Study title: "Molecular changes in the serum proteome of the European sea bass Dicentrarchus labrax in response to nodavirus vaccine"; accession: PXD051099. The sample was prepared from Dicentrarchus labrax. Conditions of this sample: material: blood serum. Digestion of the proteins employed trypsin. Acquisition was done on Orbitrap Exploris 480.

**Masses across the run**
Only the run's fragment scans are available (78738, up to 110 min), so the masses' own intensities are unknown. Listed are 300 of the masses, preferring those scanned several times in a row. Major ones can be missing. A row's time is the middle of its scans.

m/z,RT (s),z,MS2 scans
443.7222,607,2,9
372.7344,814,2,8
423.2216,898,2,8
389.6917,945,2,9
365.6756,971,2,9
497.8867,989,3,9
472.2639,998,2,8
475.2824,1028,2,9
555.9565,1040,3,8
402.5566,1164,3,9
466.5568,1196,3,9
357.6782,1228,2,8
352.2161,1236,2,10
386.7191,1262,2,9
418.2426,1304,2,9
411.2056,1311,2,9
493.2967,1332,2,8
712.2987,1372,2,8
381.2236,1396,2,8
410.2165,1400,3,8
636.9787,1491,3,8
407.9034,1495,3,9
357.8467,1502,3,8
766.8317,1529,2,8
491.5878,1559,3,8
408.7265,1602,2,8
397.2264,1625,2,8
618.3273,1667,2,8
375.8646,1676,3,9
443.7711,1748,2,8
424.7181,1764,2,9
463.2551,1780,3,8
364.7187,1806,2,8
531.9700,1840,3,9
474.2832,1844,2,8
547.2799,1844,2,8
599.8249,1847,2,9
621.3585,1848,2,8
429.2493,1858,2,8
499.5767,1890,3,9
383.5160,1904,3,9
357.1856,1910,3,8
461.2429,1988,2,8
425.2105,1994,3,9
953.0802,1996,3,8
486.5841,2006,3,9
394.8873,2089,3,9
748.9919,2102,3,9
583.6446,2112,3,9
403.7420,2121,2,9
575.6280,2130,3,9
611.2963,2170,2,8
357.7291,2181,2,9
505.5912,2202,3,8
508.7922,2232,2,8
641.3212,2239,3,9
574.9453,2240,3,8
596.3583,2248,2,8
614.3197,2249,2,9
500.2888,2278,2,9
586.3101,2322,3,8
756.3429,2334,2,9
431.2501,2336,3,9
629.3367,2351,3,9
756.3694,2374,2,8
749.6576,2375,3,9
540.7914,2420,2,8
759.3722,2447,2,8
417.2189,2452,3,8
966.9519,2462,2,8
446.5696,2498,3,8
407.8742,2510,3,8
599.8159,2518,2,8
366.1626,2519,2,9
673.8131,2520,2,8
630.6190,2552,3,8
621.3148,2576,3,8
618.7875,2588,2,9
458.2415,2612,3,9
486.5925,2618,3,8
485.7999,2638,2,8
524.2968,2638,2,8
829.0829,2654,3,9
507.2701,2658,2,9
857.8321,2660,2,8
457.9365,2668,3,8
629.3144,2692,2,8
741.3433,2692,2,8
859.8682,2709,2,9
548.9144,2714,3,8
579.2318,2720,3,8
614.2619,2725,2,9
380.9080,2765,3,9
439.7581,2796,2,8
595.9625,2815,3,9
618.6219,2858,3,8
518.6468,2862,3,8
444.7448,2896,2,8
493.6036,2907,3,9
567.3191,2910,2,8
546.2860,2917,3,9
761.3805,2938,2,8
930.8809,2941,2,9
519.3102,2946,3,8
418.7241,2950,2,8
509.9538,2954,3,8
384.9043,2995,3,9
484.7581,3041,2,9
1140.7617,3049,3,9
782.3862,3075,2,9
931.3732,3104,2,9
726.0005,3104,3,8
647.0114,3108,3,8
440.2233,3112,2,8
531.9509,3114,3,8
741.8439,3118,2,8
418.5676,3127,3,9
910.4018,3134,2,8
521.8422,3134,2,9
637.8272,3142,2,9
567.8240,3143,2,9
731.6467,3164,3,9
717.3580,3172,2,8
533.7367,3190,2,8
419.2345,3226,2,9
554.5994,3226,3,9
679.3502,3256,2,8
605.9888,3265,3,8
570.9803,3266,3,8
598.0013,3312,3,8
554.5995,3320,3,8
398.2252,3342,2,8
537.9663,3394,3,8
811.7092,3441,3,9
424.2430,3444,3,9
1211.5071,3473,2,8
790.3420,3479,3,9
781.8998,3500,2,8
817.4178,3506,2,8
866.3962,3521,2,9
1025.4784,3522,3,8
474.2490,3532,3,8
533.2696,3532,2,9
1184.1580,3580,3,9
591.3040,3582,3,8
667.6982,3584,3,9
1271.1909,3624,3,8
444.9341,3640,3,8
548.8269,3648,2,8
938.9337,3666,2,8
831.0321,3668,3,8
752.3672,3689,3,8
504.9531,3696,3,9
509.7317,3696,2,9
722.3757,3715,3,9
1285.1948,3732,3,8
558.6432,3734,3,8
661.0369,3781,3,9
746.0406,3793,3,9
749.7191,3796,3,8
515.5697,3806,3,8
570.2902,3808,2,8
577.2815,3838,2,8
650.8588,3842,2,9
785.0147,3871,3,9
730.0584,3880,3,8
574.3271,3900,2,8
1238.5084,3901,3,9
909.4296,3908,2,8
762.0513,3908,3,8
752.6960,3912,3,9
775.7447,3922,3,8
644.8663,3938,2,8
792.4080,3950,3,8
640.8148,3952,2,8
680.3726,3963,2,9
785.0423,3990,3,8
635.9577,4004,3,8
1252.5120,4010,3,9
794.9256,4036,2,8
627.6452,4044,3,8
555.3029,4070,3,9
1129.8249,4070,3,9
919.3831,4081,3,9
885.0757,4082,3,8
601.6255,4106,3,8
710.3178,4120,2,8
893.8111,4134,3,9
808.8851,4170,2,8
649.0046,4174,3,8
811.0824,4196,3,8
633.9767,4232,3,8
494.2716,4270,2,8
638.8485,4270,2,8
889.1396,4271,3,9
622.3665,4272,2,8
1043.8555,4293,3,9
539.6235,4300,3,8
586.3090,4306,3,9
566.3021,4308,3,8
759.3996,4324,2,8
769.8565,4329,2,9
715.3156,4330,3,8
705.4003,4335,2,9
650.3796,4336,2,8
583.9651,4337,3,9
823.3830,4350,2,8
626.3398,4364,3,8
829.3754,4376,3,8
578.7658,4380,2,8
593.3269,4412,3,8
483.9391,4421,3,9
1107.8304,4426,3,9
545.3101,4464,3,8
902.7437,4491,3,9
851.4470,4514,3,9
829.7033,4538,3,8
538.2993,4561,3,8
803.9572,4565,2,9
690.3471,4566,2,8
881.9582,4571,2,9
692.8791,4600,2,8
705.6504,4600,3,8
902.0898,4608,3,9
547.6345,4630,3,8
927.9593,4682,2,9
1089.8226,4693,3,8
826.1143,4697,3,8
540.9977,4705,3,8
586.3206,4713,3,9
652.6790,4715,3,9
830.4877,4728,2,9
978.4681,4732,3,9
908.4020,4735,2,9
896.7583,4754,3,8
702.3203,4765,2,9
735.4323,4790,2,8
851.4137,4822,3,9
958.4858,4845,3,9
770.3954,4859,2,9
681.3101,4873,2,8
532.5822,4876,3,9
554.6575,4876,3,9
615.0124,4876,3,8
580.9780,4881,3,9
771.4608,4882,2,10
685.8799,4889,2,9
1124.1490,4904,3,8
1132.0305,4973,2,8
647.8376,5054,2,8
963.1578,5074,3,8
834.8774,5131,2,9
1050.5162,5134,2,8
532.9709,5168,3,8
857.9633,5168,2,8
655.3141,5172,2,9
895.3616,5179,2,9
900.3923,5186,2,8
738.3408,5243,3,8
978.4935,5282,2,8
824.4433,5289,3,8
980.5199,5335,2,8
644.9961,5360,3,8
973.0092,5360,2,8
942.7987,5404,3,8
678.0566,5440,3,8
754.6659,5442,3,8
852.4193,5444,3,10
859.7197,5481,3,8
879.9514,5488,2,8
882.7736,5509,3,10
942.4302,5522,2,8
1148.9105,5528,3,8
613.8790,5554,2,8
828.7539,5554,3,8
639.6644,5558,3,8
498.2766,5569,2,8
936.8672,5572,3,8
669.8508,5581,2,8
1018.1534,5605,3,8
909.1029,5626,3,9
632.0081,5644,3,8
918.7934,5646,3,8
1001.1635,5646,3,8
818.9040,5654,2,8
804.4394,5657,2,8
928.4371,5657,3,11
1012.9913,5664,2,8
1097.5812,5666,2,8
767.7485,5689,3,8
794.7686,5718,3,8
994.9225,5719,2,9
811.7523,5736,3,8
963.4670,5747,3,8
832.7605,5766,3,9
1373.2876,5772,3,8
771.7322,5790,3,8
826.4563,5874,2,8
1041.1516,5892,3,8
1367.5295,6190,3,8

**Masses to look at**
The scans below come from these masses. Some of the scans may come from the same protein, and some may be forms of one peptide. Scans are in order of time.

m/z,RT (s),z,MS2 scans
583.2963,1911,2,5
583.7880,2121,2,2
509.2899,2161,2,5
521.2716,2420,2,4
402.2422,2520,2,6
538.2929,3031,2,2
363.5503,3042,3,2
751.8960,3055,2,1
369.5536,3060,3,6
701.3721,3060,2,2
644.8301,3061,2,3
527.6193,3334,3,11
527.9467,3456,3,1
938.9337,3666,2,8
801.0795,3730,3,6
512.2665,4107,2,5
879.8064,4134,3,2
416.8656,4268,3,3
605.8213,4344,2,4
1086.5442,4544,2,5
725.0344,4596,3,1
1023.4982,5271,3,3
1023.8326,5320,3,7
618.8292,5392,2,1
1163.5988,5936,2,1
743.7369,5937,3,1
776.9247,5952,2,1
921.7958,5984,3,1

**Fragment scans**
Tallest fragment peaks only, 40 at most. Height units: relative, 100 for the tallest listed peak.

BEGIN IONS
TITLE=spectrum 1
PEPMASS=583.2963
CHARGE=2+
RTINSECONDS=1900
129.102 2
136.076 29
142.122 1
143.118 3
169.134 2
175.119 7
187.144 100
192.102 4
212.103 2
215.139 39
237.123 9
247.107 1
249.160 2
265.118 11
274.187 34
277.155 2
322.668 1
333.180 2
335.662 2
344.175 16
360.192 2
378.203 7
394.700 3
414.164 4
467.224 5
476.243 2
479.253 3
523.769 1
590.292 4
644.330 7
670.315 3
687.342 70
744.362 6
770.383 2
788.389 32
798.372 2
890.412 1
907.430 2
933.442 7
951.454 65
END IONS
Ions assigned: imm Y (136.076) | y1 (175.119) | a2 (187.144) | int(PN) (212.103) | b2 (215.139) | int(YT-28) (237.123) | int(YT-18) (247.107) | int(LY-28) (249.160) | int(YT) (265.118) | y2 (274.187) | int(LY) (277.155) | y6-17^2 (335.662) | y6^2 (344.175) | b3-18 (360.192) | b3 (378.203) | y7^2 (394.700) | int(PNSD) (414.164) | y8-18^2 (467.224) | y4 (476.243) | b4 (479.253) | y9-18^2 (523.769) | y5 (590.292) | y6-17 (670.315) | y6 (687.342) | y7-18 (770.383) | y7 (788.389) | y8-18 (933.442) | y8 (951.454)
Sequence: TLYTPNSDVR (prob. 0.99)
Protein: Complement C3 (LOC127354389, A0A8C4HN87)

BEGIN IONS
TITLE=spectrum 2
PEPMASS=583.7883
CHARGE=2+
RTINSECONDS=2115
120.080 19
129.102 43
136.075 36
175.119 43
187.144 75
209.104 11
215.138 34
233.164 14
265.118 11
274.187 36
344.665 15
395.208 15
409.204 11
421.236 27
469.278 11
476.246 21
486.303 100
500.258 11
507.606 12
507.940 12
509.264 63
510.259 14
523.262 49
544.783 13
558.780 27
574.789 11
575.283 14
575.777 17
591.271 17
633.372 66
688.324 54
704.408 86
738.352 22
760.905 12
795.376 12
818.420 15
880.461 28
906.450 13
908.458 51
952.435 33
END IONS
Against scan 1, this peptide measures about 0.98 Da heavier. Recurring here: scan 1's b2, y1, y2 and y4. Shifted by that mass, divided by the ion's charge: that scan's y5 to 591.271, y6 to 688.324, y6^2 to 344.665, y8 to 952.435.
Ions assigned: imm Y (136.075) | y1 (175.119) | a2 (187.144) | b2 (215.138) | y2 (274.187) | y6^2 (344.665) | y4 (476.246) | y5 (591.271) | y6 (688.324) | y8 (952.435)
Sequence: TLYTPN[+0.9840]SDVR (prob. 0.99)
Protein: Complement C3 (LOC127354389, A0A8C4HN87)

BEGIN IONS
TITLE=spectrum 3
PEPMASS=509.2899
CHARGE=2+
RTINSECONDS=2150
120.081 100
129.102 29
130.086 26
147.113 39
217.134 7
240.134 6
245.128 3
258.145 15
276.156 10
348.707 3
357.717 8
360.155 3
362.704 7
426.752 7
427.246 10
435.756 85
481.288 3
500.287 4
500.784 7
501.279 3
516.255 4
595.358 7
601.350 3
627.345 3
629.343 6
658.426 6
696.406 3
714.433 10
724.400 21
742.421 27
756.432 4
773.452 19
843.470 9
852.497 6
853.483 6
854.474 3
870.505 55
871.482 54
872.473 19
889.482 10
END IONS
Ions assigned: imm F (120.081) | y1-18 (129.102) | y1-17 (130.086) | y1 (147.113) | a2 (217.134) | b2 (245.128) | y2-18 (258.145) | y2 (276.156) | b3 (360.155) | y7-18^2 (426.752) | y7-17^2 (427.246) | y7^2 (435.756) | parent-18^2 (500.287) | b4 (516.255) | int(PDRLL) (595.358) | a5 (601.350) | b5 (629.343) | y5 (658.426) | a6 (714.433) | int(PDRLLE) (724.400) | b6 (742.421) | y6-17 (756.432) | y6 (773.452) | y7-18 (852.497) | y7-17 (853.483) | y7 (870.505)
Sequence: FPDRLLEK (prob. 0.99)
Protein: Complement C3 (LOC127354389, A0A8C4HN87)

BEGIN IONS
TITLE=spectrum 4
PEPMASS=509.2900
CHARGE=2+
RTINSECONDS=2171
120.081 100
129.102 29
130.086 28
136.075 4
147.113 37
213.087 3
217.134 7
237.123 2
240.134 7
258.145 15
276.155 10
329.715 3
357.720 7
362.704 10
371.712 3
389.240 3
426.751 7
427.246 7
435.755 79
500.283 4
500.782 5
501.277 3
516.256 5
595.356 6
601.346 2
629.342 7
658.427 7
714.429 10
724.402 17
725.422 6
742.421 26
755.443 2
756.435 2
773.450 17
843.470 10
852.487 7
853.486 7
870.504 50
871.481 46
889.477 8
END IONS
The same precursor as scan 3 and at about the same time. Shared peaks include that scan's b5, b6, y1, y2, y5, y6, y7 and y7^2.
Ions assigned: imm F (120.081) | y1-18 (129.102) | y1-17 (130.086) | y1 (147.113) | int(PD) (213.087) | a2 (217.134) | y2-18 (258.145) | y2 (276.155) | y5^2 (329.715) | b6^2 (371.712) | y3 (389.240) | y7-18^2 (426.751) | y7-17^2 (427.246) | y7^2 (435.755) | parent-18^2 (500.283) | parent-17^2 (500.782) | b4 (516.256) | int(PDRLL) (595.356) | a5 (601.346) | b5 (629.342) | y5 (658.427) | a6 (714.429) | int(PDRLLE) (724.402) | b6 (742.421) | y6-18 (755.443) | y6-17 (756.435) | y6 (773.450) | y7-18 (852.487) | y7-17 (853.486) | y7 (870.504)
Sequence: FPDRLLEK (prob. 0.99)
Protein: Complement C3 (LOC127354389, A0A8C4HN87)

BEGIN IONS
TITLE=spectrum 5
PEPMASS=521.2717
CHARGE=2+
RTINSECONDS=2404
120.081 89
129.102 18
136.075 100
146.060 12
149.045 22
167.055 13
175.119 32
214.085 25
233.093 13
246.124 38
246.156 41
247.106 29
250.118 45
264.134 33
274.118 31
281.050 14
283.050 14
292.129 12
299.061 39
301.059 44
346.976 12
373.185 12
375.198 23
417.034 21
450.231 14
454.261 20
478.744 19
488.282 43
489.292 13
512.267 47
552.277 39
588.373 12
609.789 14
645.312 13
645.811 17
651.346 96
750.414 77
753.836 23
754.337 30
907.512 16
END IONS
Ions assigned: imm Y (136.075) | y1 (175.119) | y2 (246.156) | a2 (264.134) | b2-18 (274.118) | b2 (292.129) | b3-18 (373.185) | y3 (375.198) | y4 (488.282) | parent-18^2 (512.267) | y5 (651.346) | y6 (750.414)
Sequence: QYVYLQ[+0.9840]AR (prob. 0.99)
Protein: Complement C3 (LOC127354389, A0A8C4HN87)

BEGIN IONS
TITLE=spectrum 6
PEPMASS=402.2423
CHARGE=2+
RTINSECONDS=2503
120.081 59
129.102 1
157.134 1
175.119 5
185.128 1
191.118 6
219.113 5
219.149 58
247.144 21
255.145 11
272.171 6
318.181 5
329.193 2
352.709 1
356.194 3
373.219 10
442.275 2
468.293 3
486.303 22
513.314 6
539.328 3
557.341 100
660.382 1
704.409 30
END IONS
Ions assigned: imm F (120.081) | int(AL-28) (157.134) | y1 (175.119) | int(AL) (185.128) | int(FA-28) (191.118) | int(FA) (219.113) | a2 (219.149) | b2 (247.144) | y2-17 (255.145) | y2 (272.171) | b3 (318.181) | y6^2 (352.709) | y3-17 (356.194) | y3 (373.219) | y4-18 (468.293) | y4 (486.303) | y5-18 (539.328) | y5 (557.341) | y6 (704.409)
Sequence: VFALTPR (prob. 0.99)
Protein: Complement C3 (LOC127354389, A0A8C4HN87)

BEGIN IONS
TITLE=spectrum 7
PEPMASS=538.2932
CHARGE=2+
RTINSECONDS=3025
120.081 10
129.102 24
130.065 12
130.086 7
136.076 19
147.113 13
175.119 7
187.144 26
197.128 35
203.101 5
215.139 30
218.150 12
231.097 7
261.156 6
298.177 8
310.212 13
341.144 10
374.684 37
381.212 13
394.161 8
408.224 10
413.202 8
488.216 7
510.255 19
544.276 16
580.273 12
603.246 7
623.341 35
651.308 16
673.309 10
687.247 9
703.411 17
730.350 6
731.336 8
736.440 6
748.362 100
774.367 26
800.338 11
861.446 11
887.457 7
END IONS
Ions assigned: imm F (120.081) | y1-18 (129.102) | y1-17 (130.086) | y1 (147.113) | a2 (187.144) | b2-18 (197.128) | b2 (215.139) | y2 (261.156) | b3-18 (310.212) | int(PAGD) (341.144) | y7^2 (374.684) | y3 (408.224) | int(PAGDF) (488.216) | y5 (580.273) | y6 (651.308) | y7-18 (730.350) | y7-17 (731.336) | y7 (748.362) | y8 (861.446)
Sequence: LTIPAGDFNK (prob. 0.99)
Protein: Complement C3 (LOC127354389, A0A8C4HN87)

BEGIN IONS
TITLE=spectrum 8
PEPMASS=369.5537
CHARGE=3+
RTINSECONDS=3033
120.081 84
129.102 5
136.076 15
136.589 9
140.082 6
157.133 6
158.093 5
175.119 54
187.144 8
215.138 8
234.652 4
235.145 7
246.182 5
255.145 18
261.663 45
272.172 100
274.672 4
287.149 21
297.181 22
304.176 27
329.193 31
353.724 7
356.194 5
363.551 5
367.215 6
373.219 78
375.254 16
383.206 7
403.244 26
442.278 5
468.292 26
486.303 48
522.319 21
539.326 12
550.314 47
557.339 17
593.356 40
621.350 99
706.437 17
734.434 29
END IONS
Relative to scan 6, this peptide measures about 303.17 Da heavier. The peaks in common include that scan's y1, y2, y3, y4 and y5. Moved by the same mass: scan 6's b2 to 550.314 (b4 here), b3 to 621.350 (b5 here).
Ions assigned: imm F (120.081) | y2^2 (136.589) | y1-17 (158.093) | y1 (175.119) | int(LT-28) (187.144) | int(LT) (215.138) | y4-18^2 (234.652) | y4-17^2 (235.145) | y2-17 (255.145) | y2 (272.172) | b2-17 (287.149) | b2 (304.176) | y3-17 (356.194) | parent-18^3 (363.551) | y3 (373.219) | a3 (375.254) | b3 (403.244) | y4-18 (468.292) | y4 (486.303) | a4 (522.319) | y5-18 (539.326) | b4 (550.314) | y5 (557.339) | a5 (593.356) | b5 (621.350) | a6 (706.437) | b6 (734.434)
Sequence: FRVFALTPR (prob. 0.99)
Protein: Complement C3 (LOC127354389, A0A8C4HN87)

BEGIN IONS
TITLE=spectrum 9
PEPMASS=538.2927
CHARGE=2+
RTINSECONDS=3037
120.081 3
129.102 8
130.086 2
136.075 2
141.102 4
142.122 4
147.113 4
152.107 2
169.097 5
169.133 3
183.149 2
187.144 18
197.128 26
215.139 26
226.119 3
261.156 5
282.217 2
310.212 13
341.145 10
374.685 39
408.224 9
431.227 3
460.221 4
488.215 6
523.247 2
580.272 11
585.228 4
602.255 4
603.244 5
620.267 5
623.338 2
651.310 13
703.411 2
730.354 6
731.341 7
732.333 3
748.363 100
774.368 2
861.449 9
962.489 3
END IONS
Same precursor as scan 7 and at about the same time. The peaks in common include that scan's y1, y2, y3, y5, y6, y7, y7^2 and y8.
Ions assigned: imm F (120.081) | y1-18 (129.102) | y1-17 (130.086) | int(PA-28) (141.102) | y1 (147.113) | int(PA) (169.097) | a2 (187.144) | b2-18 (197.128) | b2 (215.139) | int(PAG) (226.119) | y2 (261.156) | b3-18 (310.212) | int(PAGD) (341.145) | y7^2 (374.685) | y3 (408.224) | y8^2 (431.227) | int(PAGDF) (488.215) | y4 (523.247) | y5 (580.272) | int(PAGDFN) (602.255) | y6 (651.310) | y7-18 (730.354) | y7-17 (731.341) | y7 (748.363) | y8 (861.449) | y9 (962.489)
Sequence: LTIPAGDFNK (prob. 0.99)
Protein: Complement C3 (LOC127354389, A0A8C4HN87)

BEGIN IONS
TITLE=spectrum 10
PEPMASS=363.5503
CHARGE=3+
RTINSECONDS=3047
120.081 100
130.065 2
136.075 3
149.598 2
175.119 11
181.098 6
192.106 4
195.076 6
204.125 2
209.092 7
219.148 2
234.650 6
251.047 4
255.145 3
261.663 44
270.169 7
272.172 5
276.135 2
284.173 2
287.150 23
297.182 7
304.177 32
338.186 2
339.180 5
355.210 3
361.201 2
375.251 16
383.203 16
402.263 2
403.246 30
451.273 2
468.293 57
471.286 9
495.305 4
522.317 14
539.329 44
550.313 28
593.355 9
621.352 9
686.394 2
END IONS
Relative to scan 8, this peptide measures about 18.01 Da lighter. Recurring here: scan 8's b2, b3, b4, b5, y1 and y2. Moved by the same mass: that scan's y3 to 355.210, y4 to 468.293, y5 to 539.329.
Ions assigned: imm F (120.081) | y1 (175.119) | int(T[-18.0106]P) (181.098) | y4^2 (234.650) | y2-17 (255.145) | y5^2 (270.169) | y2 (272.172) | b2-17 (287.150) | b2 (304.177) | y3-17 (338.186) | y3 (355.210) | a3 (375.251) | b3 (403.246) | y4 (468.293) | y8^2 (471.286) | a4 (522.317) | y5 (539.329) | b4 (550.313) | a5 (593.355) | b5 (621.352) | y6 (686.394)
Sequence: FRVFALT[-18.0106]PR (prob. 0.90)
Protein: Complement C3 (LOC127354389, A0A8C4HN87)

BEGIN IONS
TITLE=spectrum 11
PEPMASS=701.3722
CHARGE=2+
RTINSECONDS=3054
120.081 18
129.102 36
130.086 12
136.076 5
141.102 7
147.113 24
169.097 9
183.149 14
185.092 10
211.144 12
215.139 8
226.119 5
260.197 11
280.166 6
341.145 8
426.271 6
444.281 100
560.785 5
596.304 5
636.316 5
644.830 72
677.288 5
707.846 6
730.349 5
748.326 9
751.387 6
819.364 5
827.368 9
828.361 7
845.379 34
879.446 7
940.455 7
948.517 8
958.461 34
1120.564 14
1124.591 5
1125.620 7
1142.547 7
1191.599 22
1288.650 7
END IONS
Ions assigned: imm F (120.081) | y1-18 (129.102) | y1-17 (130.086) | int(PA-28) (141.102) | y1 (147.113) | int(PA) (169.097) | a2 (183.149) | int(PS) (185.092) | b2 (211.144) | int(PAG) (226.119) | y2 (260.197) | int(PAGD) (341.145) | y4-18 (426.271) | y4 (444.281) | y10^2 (560.785) | y11^2 (596.304) | y12-17^2 (636.316) | y12^2 (644.830) | b9-18 (940.455) | y8 (948.517) | b9 (958.461) | y10 (1120.564) | b11 (1142.547) | y11 (1191.599) | y12 (1288.650)
Sequence: IPAGDFNKDPSIK (prob. 0.99)
Protein: Complement C3 (LOC127354389, A0A8C4HN87)

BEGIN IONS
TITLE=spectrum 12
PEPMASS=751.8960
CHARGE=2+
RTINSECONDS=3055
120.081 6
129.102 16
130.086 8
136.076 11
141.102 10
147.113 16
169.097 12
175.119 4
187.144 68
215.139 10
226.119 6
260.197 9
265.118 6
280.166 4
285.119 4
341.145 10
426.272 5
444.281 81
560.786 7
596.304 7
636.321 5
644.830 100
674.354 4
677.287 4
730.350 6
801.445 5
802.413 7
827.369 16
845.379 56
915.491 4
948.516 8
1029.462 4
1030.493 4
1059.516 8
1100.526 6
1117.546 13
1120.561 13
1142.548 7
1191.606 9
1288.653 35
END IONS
Compared with scan 11, this peptide measures about 101.05 Da heavier. The peaks in common include that scan's y4, y8, y10, y10^2, y11, y11^2, y12 and y12^2. Moved by the same mass: scan 11's b9 to 1059.516 (b10 here).
Ions assigned: imm F (120.081) | y1-18 (129.102) | y1-17 (130.086) | int(PA-28) (141.102) | y1 (147.113) | int(PA) (169.097) | a2 (187.144) | b2 (215.139) | int(PAG) (226.119) | y2 (260.197) | int(PAGD) (341.145) | y4-18 (426.272) | y4 (444.281) | y10^2 (560.786) | y11^2 (596.304) | y12-17^2 (636.321) | y12^2 (644.830) | y7 (801.445) | y8 (948.516) | b10 (1059.516) | y10 (1120.561) | y11 (1191.606) | y12 (1288.653)
Sequence: TIPAGDFNKDPSIK (prob. 0.99)
Protein: Complement C3 (LOC127354389, A0A8C4HN87)

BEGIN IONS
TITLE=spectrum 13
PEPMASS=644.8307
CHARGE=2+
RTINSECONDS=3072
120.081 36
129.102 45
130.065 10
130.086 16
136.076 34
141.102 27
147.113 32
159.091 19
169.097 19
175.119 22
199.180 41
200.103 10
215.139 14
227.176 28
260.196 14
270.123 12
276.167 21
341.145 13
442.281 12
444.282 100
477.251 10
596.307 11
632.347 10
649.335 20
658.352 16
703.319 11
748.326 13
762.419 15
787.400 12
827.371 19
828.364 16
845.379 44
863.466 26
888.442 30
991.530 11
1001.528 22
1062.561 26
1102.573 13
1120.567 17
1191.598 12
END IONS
Compared with scan 11, the neutral mass is about 113.08 Da lighter. Recurring here: that scan's y1, y2, y4, y10, y11 and y11^2. Shifted by that mass: scan 11's b9 to 845.379 (b8 here).
Ions assigned: imm F (120.081) | y1-18 (129.102) | y1-17 (130.086) | a2 (141.102) | y1 (147.113) | b2 (169.097) | y2 (260.196) | b4 (341.145) | y4 (444.282) | y11^2 (596.307) | b8-18 (827.371) | b8 (845.379) | y10 (1120.567) | y11 (1191.598)
Sequence: PAGDFNKDPSIK (prob. 0.99)
Protein: Complement C3 (LOC127354389, A0A8C4HN87)

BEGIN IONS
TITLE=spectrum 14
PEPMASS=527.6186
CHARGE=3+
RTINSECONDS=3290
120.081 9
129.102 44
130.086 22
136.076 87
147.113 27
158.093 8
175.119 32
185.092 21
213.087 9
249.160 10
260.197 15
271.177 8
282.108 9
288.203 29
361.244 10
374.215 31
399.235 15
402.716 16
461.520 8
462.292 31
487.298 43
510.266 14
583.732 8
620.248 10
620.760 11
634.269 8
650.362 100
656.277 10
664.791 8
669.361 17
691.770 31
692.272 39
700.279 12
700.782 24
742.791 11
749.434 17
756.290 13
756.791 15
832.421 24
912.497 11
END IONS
Ions assigned: imm Y (136.076) | y1-17 (158.093) | y1 (175.119) | a2 (185.092) | b2 (213.087) | b3-18 (282.108) | y3 (374.215) | y4 (487.298) | y5 (650.362) | b6 (669.361) | y6 (749.434) | b7 (832.421) | y7 (912.497)
Sequence: DPSIKQYVYLQAR (prob. 0.99)
Protein: Complement C3 (LOC127354389, A0A8C4HN87)

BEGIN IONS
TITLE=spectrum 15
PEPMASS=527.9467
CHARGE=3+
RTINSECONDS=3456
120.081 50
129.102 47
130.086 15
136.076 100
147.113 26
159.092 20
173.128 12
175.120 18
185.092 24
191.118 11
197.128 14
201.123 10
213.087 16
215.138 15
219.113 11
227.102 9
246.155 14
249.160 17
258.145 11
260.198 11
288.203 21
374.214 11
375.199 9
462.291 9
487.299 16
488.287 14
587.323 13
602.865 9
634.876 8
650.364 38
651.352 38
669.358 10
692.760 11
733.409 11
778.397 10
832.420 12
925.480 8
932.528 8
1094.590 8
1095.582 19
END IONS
Compared with scan 14, this peptide measures about 0.98 Da heavier. The peaks in common include scan 14's b2, b6, b7 and y1. Moved by the same mass: that scan's y3 to 375.199, y4 to 488.287, y5 to 651.352.
Ions assigned: imm Y (136.076) | y1 (175.120) | a2 (185.092) | b2 (213.087) | y2 (246.155) | y3 (375.199) | y4 (488.287) | y5 (651.352) | b6 (669.358) | b7 (832.420)
Sequence: DPSIKQYVYLQ[+0.9840]AR (prob. 0.80) / DPSIKQYVYLQAR selected as M+1 (prob. 0.05)
Protein: Complement C3 (LOC127354389, A0A8C4HN87)

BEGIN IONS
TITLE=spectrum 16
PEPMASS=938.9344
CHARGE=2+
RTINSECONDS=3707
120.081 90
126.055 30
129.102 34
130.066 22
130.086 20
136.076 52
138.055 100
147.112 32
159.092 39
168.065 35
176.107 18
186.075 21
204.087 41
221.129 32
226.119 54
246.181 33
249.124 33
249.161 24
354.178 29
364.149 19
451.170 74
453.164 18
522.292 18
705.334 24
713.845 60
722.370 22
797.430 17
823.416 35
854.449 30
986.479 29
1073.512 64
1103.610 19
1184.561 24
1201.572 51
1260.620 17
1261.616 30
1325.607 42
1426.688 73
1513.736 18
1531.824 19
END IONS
Ions assigned: imm F (120.081) | y1-18 (129.102) | y1-17 (130.086) | imm Y (136.076) | y1 (147.112) | a2 (221.129) | int(PQ) (226.119) | y2 (246.181) | b2 (249.124) | int(PQQ) (354.178) | b3 (364.149) | y4 (522.292) | y12^2 (713.845) | y6 (722.370) | y7 (823.416) | y8 (986.479) | y9 (1073.512) | y10 (1201.572) | y12 (1426.688)
Sequence: FTDSPQQSYTAEFEVK (prob. 0.99)
Protein: Complement C3 (LOC127354389, A0A8C4HN87)

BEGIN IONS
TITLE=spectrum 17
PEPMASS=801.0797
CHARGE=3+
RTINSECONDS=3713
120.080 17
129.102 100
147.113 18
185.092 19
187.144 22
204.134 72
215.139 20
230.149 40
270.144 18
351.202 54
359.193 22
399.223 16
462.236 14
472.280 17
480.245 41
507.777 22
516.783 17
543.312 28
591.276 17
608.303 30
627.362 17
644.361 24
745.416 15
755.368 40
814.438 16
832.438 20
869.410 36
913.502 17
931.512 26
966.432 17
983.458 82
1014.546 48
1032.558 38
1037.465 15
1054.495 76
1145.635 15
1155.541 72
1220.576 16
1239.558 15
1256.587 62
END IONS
Ions assigned: imm F (120.080) | y1-18 (129.102) | y1 (147.113) | int(TL-28) (187.144) | y2 (204.134) | int(TL) (215.139) | b2 (230.149) | y3 (351.202) | b3 (359.193) | y4-18 (462.236) | b4 (472.280) | y4 (480.245) | b10-18^2 (507.777) | b10^2 (516.783) | b5 (543.312) | y5-17 (591.276) | y5 (608.303) | b6 (644.361) | b7 (745.416) | y6 (755.368) | b8-18 (814.438) | b8 (832.438) | y7 (869.410) | b9-18 (913.502) | b9 (931.512) | y8-17 (966.432) | y8 (983.458) | b10-18 (1014.546) | b10 (1032.558) | y9-17 (1037.465) | y9 (1054.495) | b11 (1145.635) | y10 (1155.541) | y11-17 (1239.558) | y11 (1256.587)
Sequence: TKELATTSVTLTTANNFQEFGK (prob. 0.99)
Protein: Complement C3 (LOC127354389, A0A8C4HN87)

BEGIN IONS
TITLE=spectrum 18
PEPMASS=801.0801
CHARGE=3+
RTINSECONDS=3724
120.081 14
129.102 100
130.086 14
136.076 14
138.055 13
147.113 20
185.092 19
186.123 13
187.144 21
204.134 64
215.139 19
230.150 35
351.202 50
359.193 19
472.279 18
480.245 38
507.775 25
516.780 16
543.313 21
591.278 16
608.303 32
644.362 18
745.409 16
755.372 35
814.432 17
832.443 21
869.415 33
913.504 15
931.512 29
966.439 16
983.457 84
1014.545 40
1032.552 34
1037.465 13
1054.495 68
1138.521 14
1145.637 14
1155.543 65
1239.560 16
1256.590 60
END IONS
Same precursor as scan 17 and at about the same time. Shared peaks include scan 17's y4, y5, y6, y7, y8, y9, y10 and y11.
Ions assigned: imm F (120.081) | y1-18 (129.102) | y1-17 (130.086) | y1 (147.113) | y2-18 (186.123) | int(TL-28) (187.144) | y2 (204.134) | int(TL) (215.139) | b2 (230.150) | y3 (351.202) | b3 (359.193) | b4 (472.279) | y4 (480.245) | b10-18^2 (507.775) | b10^2 (516.780) | b5 (543.313) | y5-17 (591.278) | y5 (608.303) | b6 (644.362) | b7 (745.409) | y6 (755.372) | b8-18 (814.432) | b8 (832.443) | y7 (869.415) | b9-18 (913.504) | b9 (931.512) | y8-17 (966.439) | y8 (983.457) | b10-18 (1014.545) | b10 (1032.552) | y9-17 (1037.465) | y9 (1054.495) | y10-17 (1138.521) | b11 (1145.637) | y10 (1155.543) | y11-17 (1239.560) | y11 (1256.590)
Sequence: TKELATTSVTLTTANNFQEFGK (prob. 0.99)
Protein: Complement C3 (LOC127354389, A0A8C4HN87)

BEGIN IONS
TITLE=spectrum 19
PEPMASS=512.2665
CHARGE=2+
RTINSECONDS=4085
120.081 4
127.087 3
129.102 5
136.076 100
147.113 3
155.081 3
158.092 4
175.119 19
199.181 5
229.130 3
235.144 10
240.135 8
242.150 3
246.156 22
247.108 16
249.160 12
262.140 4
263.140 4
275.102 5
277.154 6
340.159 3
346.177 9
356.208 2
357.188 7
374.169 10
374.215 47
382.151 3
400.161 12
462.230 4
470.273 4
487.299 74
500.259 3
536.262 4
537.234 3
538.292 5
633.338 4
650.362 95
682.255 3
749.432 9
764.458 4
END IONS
Against scan 14, the neutral mass is about 557.32 Da lighter. Recurring here: that scan's y1, y3, y4, y5 and y6. Shifted by that mass: scan 14's b7 to 275.102 (b2 here).
Ions assigned: imm Y (136.076) | y1-17 (158.092) | y1 (175.119) | y2-17 (229.130) | int(YV-28) (235.144) | int(LQ) (242.150) | y2 (246.156) | a2 (247.108) | int(YL-28) (249.160) | int(YV) (263.140) | b2 (275.102) | int(YL) (277.154) | a3 (346.177) | y3-17 (357.188) | b3 (374.169) | y3 (374.215) | y4-17 (470.273) | y4 (487.299) | b4 (537.234) | y5-17 (633.338) | y5 (650.362) | y6 (749.432)
Sequence: [-17.0265]-QYVYLQAR (prob. 0.99)
Protein: Complement C3 (LOC127354389, A0A8C4HN87)

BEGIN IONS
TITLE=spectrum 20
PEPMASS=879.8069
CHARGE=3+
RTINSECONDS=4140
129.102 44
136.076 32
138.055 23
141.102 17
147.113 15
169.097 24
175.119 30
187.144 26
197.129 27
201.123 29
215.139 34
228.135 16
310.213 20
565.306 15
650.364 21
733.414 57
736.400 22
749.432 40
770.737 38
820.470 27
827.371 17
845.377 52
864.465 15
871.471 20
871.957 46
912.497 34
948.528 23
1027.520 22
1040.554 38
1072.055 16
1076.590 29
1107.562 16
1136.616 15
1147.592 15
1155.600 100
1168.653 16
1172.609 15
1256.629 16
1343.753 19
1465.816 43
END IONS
Against scan 14, this peptide measures about 1056.56 Da heavier. The peaks in common include that scan's y1, y5, y6 and y7.
Ions assigned: imm Y (136.076) | int(PA-28) (141.102) | int(PA) (169.097) | y1 (175.119) | a2 (187.144) | b2-18 (197.129) | int(SI) (201.123) | b2 (215.139) | b3-18 (310.213) | y5 (650.364) | y12^2 (733.414) | y6 (749.432) | y20^3 (770.737) | y7 (912.497) | y8 (1040.554) | y20^2 (1155.600) | y9 (1168.653) | y12 (1465.816)
Sequence: LTIPAGDFNKDPSIKQYVYLQAR (prob. 0.90)
Protein: Complement C3 (LOC127354389, A0A8C4HN87)

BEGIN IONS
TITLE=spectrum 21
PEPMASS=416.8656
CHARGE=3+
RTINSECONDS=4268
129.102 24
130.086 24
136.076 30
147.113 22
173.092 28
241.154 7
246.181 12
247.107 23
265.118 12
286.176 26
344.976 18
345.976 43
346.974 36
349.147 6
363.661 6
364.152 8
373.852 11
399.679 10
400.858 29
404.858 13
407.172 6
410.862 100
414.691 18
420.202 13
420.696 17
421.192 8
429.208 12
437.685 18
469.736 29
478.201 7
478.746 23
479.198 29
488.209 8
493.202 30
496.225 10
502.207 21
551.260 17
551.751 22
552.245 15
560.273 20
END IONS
Ions assigned: y1-18 (129.102) | y1-17 (130.086) | imm Y (136.076) | y1 (147.113) | y2 (246.181) | a2 (265.118) | y6-18^2 (363.661) | y6-17^2 (364.152) | y9^3 (373.852) | parent-18^3 (410.862) | y7-18^2 (420.202) | y7-17^2 (420.696) | y7^2 (429.208) | y8-18^2 (469.736) | y8^2 (478.746) | y9^2 (560.273)
Sequence: EYVLPSFEVK and a calcium ion in place of two protons (+37.947 Da), position not fixed by the fragments (prob. 0.90)
Protein: Complement C3 (LOC127354389, A0A8C4HN87)

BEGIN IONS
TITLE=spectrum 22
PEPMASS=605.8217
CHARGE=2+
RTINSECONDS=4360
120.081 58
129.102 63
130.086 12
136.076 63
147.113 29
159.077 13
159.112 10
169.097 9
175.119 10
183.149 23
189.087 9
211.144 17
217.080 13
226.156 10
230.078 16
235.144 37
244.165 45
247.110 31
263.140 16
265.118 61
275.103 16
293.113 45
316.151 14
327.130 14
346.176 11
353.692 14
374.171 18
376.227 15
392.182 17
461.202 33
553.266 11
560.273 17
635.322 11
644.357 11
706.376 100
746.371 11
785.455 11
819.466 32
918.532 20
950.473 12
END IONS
Ions assigned: imm F (120.081) | y1-18 (129.102) | y1-17 (130.086) | imm Y (136.076) | y1 (147.113) | int(LP-28) (183.149) | int(LP) (211.144) | int(YV-28) (235.144) | int(YV) (263.140) | a2 (265.118) | b2-18 (275.103) | b2 (293.113) | y6^2 (353.692) | b3-18 (374.171) | b3 (392.182) | int(PSFE) (461.202) | int(PSFEV) (560.273) | y6 (706.376) | y7 (819.466) | y8 (918.532)
Sequence: EYVLPSFEVK (prob. 0.90)
Protein: Complement C3 (LOC127354389, A0A8C4HN87)

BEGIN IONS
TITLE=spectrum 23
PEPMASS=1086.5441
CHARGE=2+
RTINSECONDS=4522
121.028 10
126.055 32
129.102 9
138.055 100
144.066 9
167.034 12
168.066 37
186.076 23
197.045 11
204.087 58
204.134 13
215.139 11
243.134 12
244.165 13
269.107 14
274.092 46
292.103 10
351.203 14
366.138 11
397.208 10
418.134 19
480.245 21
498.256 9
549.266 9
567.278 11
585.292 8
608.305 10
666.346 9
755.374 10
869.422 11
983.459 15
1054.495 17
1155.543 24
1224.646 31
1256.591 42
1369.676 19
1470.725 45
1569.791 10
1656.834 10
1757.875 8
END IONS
Compared with scan 17, the neutral mass is about 229.14 Da lighter. Recurring here: scan 17's y4, y5, y6, y7, y8, y9, y10 and y11. Moved by the same mass: scan 17's b4 to 243.134 (b2 here).
Ions assigned: y1-18 (129.102) | y2 (204.134) | a2 (215.139) | b2 (243.134) | y3 (351.203) | b4-18 (397.208) | y4 (480.245) | b5-18 (498.256) | b6-18 (585.292) | y5 (608.305) | y6 (755.374) | y7 (869.422) | y8 (983.459) | y9 (1054.495) | y10 (1155.543) | y11 (1256.591) | y12 (1369.676) | y13 (1470.725) | y14 (1569.791) | y15 (1656.834) | y16 (1757.875)
Sequence: ELATTSVTLTTANNFQEFGK (prob. 0.99)
Protein: Complement C3 (LOC127354389, A0A8C4HN87)

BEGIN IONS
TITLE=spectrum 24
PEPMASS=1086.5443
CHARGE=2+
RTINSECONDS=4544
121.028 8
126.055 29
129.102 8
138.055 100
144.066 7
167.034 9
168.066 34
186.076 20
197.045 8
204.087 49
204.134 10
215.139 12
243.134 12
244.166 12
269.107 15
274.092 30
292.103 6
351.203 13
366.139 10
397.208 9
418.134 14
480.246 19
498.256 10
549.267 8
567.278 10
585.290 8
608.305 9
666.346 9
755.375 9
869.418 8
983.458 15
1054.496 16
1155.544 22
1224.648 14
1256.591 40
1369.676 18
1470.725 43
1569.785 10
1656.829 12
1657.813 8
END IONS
The same precursor as scan 23 and at about the same time. Shared peaks include scan 23's y8, y9, y10, y11, y12, y13, y14 and y15.
Ions assigned: y1-18 (129.102) | y2 (204.134) | a2 (215.139) | b2 (243.134) | y3 (351.203) | b4-18 (397.208) | y4 (480.246) | b5-18 (498.256) | b6-18 (585.290) | y5 (608.305) | y6 (755.375) | y7 (869.418) | y8 (983.458) | y9 (1054.496) | y10 (1155.544) | y11 (1256.591) | y12 (1369.676) | y13 (1470.725) | y14 (1569.785) | y15 (1656.829)
Sequence: ELATTSVTLTTANNFQEFGK (prob. 0.99)
Protein: Complement C3 (LOC127354389, A0A8C4HN87)

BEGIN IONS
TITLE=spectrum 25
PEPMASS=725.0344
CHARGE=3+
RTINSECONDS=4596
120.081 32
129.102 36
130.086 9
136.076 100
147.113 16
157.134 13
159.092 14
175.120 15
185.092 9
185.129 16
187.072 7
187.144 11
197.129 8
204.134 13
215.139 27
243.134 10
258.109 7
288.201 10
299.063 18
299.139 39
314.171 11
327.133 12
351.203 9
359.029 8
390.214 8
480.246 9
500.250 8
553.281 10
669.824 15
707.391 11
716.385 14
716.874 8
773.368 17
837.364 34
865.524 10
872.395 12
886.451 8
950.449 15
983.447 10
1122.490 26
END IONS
Ions assigned: imm F (120.081) | y1-18 (129.102) | y1-17 (130.086) | y1 (147.113) | y2 (204.134) | a2 (215.139) | b2 (243.134) | b3 (314.171) | y3 (351.203) | y4 (480.246)
Sequence: ELATTSVTLTTANNFQEFGK selected as M+1 (prob. 0.90)
Protein: Complement C3 (LOC127354389, A0A8C4HN87)

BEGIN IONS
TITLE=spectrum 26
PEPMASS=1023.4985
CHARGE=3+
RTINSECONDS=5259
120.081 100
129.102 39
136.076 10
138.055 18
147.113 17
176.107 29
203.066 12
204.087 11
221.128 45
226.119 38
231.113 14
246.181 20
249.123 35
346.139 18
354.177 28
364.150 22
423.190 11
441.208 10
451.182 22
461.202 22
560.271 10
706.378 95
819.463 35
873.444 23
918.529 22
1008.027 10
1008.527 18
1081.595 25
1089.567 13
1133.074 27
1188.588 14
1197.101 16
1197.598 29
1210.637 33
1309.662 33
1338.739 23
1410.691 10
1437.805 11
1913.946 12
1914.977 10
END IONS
Compared with scan 16, this peptide measures about 1191.62 Da heavier. The peaks in common include that scan's b2, b3, y1 and y2. Shifted by that mass, divided by the ion's charge: scan 16's y12^2 to 1309.662 (y22^2 here).
Ions assigned: imm F (120.081) | y1-18 (129.102) | imm Y (136.076) | y1 (147.113) | int(DS) (203.066) | a2 (221.128) | int(PQ) (226.119) | b2-18 (231.113) | y2 (246.181) | b2 (249.123) | b3-18 (346.139) | int(PQQ) (354.177) | b3 (364.150) | a4 (423.190) | int(SPQQ) (441.208) | b4 (451.182) | int(PSFE) (461.202) | int(PSFEV) (560.271) | y6 (706.378) | y7 (819.463) | y8 (918.529) | y17^2 (1008.027) | y17^2 13C (1008.527) | y9 (1081.595) | y18^2 (1089.567) | y19^2 (1133.074) | y20-17^2 (1188.588) | y20^2 (1197.101) | y20^2 13C (1197.598) | y10 (1210.637) | y22^2 (1309.662) | y11 (1338.739) | y24^2 (1410.691) | y12 (1437.805)
Sequence: FTDSPQQSYTAEFEVKEYVLPSFEVK (prob. 0.99)
Protein: Complement C3 (LOC127354389, A0A8C4HN87)

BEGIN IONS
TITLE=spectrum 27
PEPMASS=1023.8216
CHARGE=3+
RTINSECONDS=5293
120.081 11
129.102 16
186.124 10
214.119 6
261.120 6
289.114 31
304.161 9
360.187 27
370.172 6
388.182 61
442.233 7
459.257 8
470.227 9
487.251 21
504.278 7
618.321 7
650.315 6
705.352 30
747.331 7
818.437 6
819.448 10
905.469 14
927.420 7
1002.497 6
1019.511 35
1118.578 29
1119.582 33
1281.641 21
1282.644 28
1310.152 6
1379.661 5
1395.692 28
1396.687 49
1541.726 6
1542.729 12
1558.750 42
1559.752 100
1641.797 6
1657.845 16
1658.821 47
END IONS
Ions assigned: imm F (120.081) | y1-18 (129.102) | y4-18 (504.278) | y7 (819.448) | y22^2 (1310.152)
Sequence: FTDSPQ[+0.9840]QSYTAEFEVKEYVLPSFEVK (prob. 0.20) / FTDSPQQ[+0.9840]SYTAEFEVKEYVLPSFEVK (prob. 0.20)
Protein: Complement C3 (LOC127354389, A0A8C4HN87), if the peptide is right

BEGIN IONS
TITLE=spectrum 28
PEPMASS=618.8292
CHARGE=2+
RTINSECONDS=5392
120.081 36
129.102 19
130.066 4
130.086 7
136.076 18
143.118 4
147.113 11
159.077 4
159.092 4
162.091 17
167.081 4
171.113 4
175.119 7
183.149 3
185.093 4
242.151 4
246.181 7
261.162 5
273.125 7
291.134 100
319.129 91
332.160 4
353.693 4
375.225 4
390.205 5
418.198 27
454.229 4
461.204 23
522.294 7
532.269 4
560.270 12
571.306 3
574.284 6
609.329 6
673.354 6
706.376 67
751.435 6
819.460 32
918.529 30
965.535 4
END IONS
Relative to scan 22, this peptide measures about 26.02 Da heavier. Shared peaks include scan 22's y1, y6, y6^2, y7 and y8. Shifted by that mass: that scan's b2 to 319.129, b3 to 418.198.
Ions assigned: imm F (120.081) | y1-18 (129.102) | y1-17 (130.086) | imm Y (136.076) | y1 (147.113) | int(PS-18) (167.081) | int(PS) (185.093) | y2 (246.181) | a2 (291.134) | b2 (319.129) | int(PSF) (332.160) | y6^2 (353.693) | y3 (375.225) | a3 (390.205) | b3 (418.198) | int(PSFE) (461.204) | y4 (522.294) | int(PSFEV) (560.270) | y5 (609.329) | y6 (706.376) | y7 (819.460) | y8 (918.529)
Sequence: [+26.0157]-EYVLPSFEVK (prob. 0.90)
Protein: Complement C3 (LOC127354389, A0A8C4HN87)

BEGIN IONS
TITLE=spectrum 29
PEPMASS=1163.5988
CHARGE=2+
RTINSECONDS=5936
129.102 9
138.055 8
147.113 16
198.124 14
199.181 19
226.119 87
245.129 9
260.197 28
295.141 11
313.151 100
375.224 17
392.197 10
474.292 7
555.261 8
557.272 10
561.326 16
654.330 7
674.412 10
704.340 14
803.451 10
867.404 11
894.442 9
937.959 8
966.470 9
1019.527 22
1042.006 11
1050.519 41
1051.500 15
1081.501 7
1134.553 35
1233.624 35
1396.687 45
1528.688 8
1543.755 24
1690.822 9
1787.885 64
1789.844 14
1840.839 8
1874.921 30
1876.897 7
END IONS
Ions assigned: y1-18 (129.102) | y1 (147.113) | int(PQ-28) (198.124) | a2 (199.181) | int(PQ) (226.119) | int(PF) (245.129) | y2 (260.197) | int(PQS-18) (295.141) | int(PQS) (313.151) | y3 (375.224) | int(PFF) (392.197) | y4 (474.292) | int(PFFY) (555.261) | int(FFYV) (557.272) | y5 (561.326) | int(PFFYV) (654.330) | y6 (674.412) | int(PQSPFF) (704.340) | y7 (803.451) | y15^2 (894.442) | y16^2 (937.959) | y9 (1019.527) | y18-17^2 (1042.006) | y18^2 (1050.519) | y10 (1134.553) | y11 (1233.624) | y12 (1396.687) | y13 (1543.755) | y14 (1690.822) | y15 (1787.885) | y16 (1874.921)
Sequence: LIPQSPFFYVDSEELSVDIK (prob. 0.99)
Protein: Complement C3 (LOC127354389, A0A8C4HN87)

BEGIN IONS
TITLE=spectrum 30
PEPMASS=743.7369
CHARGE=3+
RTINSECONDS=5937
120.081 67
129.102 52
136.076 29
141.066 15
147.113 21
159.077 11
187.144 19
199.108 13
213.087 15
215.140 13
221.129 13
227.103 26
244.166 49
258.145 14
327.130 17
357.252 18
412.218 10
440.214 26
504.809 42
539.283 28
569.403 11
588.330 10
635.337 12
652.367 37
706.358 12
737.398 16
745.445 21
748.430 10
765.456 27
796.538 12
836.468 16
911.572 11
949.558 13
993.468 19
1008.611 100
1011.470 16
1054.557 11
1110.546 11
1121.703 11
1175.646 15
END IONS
Ions assigned: imm F (120.081) | y1-18 (129.102) | imm Y (136.076) | y1 (147.113) | b3 (258.145) | y10^2 (588.330) | y6 (737.398) | y7 (836.468) | y8 (949.558) | b10 (1054.557) | y10 (1175.646)
Sequence: SGIFSGKYTLPEIVSFGLWK (prob. 0.90)
Protein: Complement C3 (LOC127354389, A0A8C4HN87)

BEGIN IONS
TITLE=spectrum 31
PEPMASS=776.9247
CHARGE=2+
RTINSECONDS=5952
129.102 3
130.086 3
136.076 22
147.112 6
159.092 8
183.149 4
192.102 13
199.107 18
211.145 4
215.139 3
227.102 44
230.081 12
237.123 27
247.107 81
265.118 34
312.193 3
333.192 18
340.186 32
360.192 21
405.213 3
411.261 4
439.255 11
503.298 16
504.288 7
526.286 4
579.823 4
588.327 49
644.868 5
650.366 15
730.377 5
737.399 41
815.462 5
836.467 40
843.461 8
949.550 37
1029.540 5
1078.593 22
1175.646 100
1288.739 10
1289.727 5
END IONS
Against scan 30, the neutral mass is about 676.35 Da lighter. Recurring here: that scan's y1, y6, y7, y8, y10 and y10^2.
Ions assigned: y1-18 (129.102) | y1-17 (130.086) | imm Y (136.076) | y1 (147.112) | imm W (159.092) | int(LP-28) (183.149) | int(PE-28) (199.107) | int(LP) (211.145) | int(TL) (215.139) | int(PE) (227.102) | a2 (237.123) | b2-18 (247.107) | b2 (265.118) | int(TLP) (312.193) | y2 (333.192) | int(LPE) (340.186) | b3-18 (360.192) | int(SFGL) (405.213) | int(PEIV) (439.255) | y4 (503.298) | int(PEIVS) (526.286) | y10^2 (588.327) | y11^2 (644.868) | y5 (650.366) | y6 (737.399) | y7 (836.467) | y8 (949.550) | y9 (1078.593) | y10 (1175.646) | y11 (1288.739)
Sequence: YTLPEIVSFGLWK (prob. 0.99)
Protein: Complement C3 (LOC127354389, A0A8C4HN87)

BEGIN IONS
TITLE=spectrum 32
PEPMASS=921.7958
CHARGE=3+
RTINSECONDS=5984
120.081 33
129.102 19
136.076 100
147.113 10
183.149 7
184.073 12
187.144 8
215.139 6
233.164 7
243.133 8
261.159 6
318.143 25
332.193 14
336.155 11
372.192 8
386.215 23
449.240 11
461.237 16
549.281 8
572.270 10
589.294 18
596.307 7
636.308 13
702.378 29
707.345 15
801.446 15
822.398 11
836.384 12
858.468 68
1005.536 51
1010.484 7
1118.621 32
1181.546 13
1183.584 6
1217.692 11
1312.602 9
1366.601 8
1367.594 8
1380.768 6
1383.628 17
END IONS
Ions assigned: imm F (120.081) | y1-18 (129.102) | imm Y (136.076) | y1 (147.113) | int(LF-28) (233.164) | int(LF) (261.159) | b3-18 (318.143) | y3 (332.193) | b3 (336.155) | b4 (449.240) | y4 (461.237) | y5-17 (572.270) | y5 (589.294) | b5 (596.307) | y6 (702.378) | y7 (801.446) | y8 (858.468) | y9 (1005.536) | b9 (1010.484) | y10 (1118.621) | b11 (1181.546) | y11 (1217.692) | b13-17 (1366.601) | b13-17 13C (1367.594) | b13 (1383.628)
Sequence: ATYLFGEEVNGMAYVLFGVIQEGQK (prob. 0.99)
Protein: Complement C3 (LOC127354389, A0A8C4HN87)

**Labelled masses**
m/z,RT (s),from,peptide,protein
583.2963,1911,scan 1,TLYTPNSDVR,Complement C3 (A0A8C4HN87)
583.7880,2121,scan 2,TLYTPN[+0.9840]SDVR,Complement C3 (A0A8C4HN87)
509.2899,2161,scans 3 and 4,FPDRLLEK,Complement C3 (A0A8C4HN87)
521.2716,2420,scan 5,QYVYLQ[+0.9840]AR,Complement C3 (A0A8C4HN87)
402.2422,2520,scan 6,VFALTPR,Complement C3 (A0A8C4HN87)
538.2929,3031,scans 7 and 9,LTIPAGDFNK,Complement C3 (A0A8C4HN87)
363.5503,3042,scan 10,FRVFALT[-18.0106]PR,Complement C3 (A0A8C4HN87)
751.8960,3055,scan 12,TIPAGDFNKDPSIK,Complement C3 (A0A8C4HN87)
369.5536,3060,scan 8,FRVFALTPR,Complement C3 (A0A8C4HN87)
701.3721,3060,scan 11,IPAGDFNKDPSIK,Complement C3 (A0A8C4HN87)
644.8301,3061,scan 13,PAGDFNKDPSIK,Complement C3 (A0A8C4HN87)
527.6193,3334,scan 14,DPSIKQYVYLQAR,Complement C3 (A0A8C4HN87)
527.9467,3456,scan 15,DPSIKQYVYLQ[+0.9840]AR (uncertain),Complement C3 (A0A8C4HN87)
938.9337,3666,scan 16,FTDSPQQSYTAEFEVK,Complement C3 (A0A8C4HN87)
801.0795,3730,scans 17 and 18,TKELATTSVTLTTANNFQEFGK,Complement C3 (A0A8C4HN87)
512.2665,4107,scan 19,[-17.0265]-QYVYLQAR,Complement C3 (A0A8C4HN87)
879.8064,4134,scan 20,LTIPAGDFNKDPSIKQYVYLQAR,Complement C3 (A0A8C4HN87)
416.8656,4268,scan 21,EYVLPSFEVK with a calcium ion in place of two protons (+37.947 Da); the site is not settled,Complement C3 (A0A8C4HN87)
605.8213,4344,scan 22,EYVLPSFEVK,Complement C3 (A0A8C4HN87)
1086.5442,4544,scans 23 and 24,ELATTSVTLTTANNFQEFGK,Complement C3 (A0A8C4HN87)
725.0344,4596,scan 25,ELATTSVTLTTANNFQEFGK selected as M+1,Complement C3 (A0A8C4HN87)
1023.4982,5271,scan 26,FTDSPQQSYTAEFEVKEYVLPSFEVK,Complement C3 (A0A8C4HN87)
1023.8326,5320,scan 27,FTDSPQ[+0.9840]QSYTAEFEVKEYVLPSFEVK (only a guess),"Complement C3 (A0A8C4HN87), if the peptide is right"
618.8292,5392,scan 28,[+26.0157]-EYVLPSFEVK,Complement C3 (A0A8C4HN87)
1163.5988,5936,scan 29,LIPQSPFFYVDSEELSVDIK,Complement C3 (A0A8C4HN87)
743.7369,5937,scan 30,SGIFSGKYTLPEIVSFGLWK,Complement C3 (A0A8C4HN87)
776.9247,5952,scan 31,YTLPEIVSFGLWK,Complement C3 (A0A8C4HN87)
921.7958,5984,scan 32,ATYLFGEEVNGMAYVLFGVIQEGQK,Complement C3 (A0A8C4HN87)

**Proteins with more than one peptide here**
- Scans 1, 2, 3, 4, 5, 6, 7, 8, 9, 10, 11, 12, 13, 14, 15, 16, 17, 18, 19, 20, 21, 22, 23, 24, 25, 26, 28, 29, 30, 31 and 32: 20 peptides of Complement C3 (LOC127354389, A0A8C4HN87). These scans cover residues 68-120, 138-156, 190-209 and 214-284 of its 1641 residues. Scan 27 may belong here too.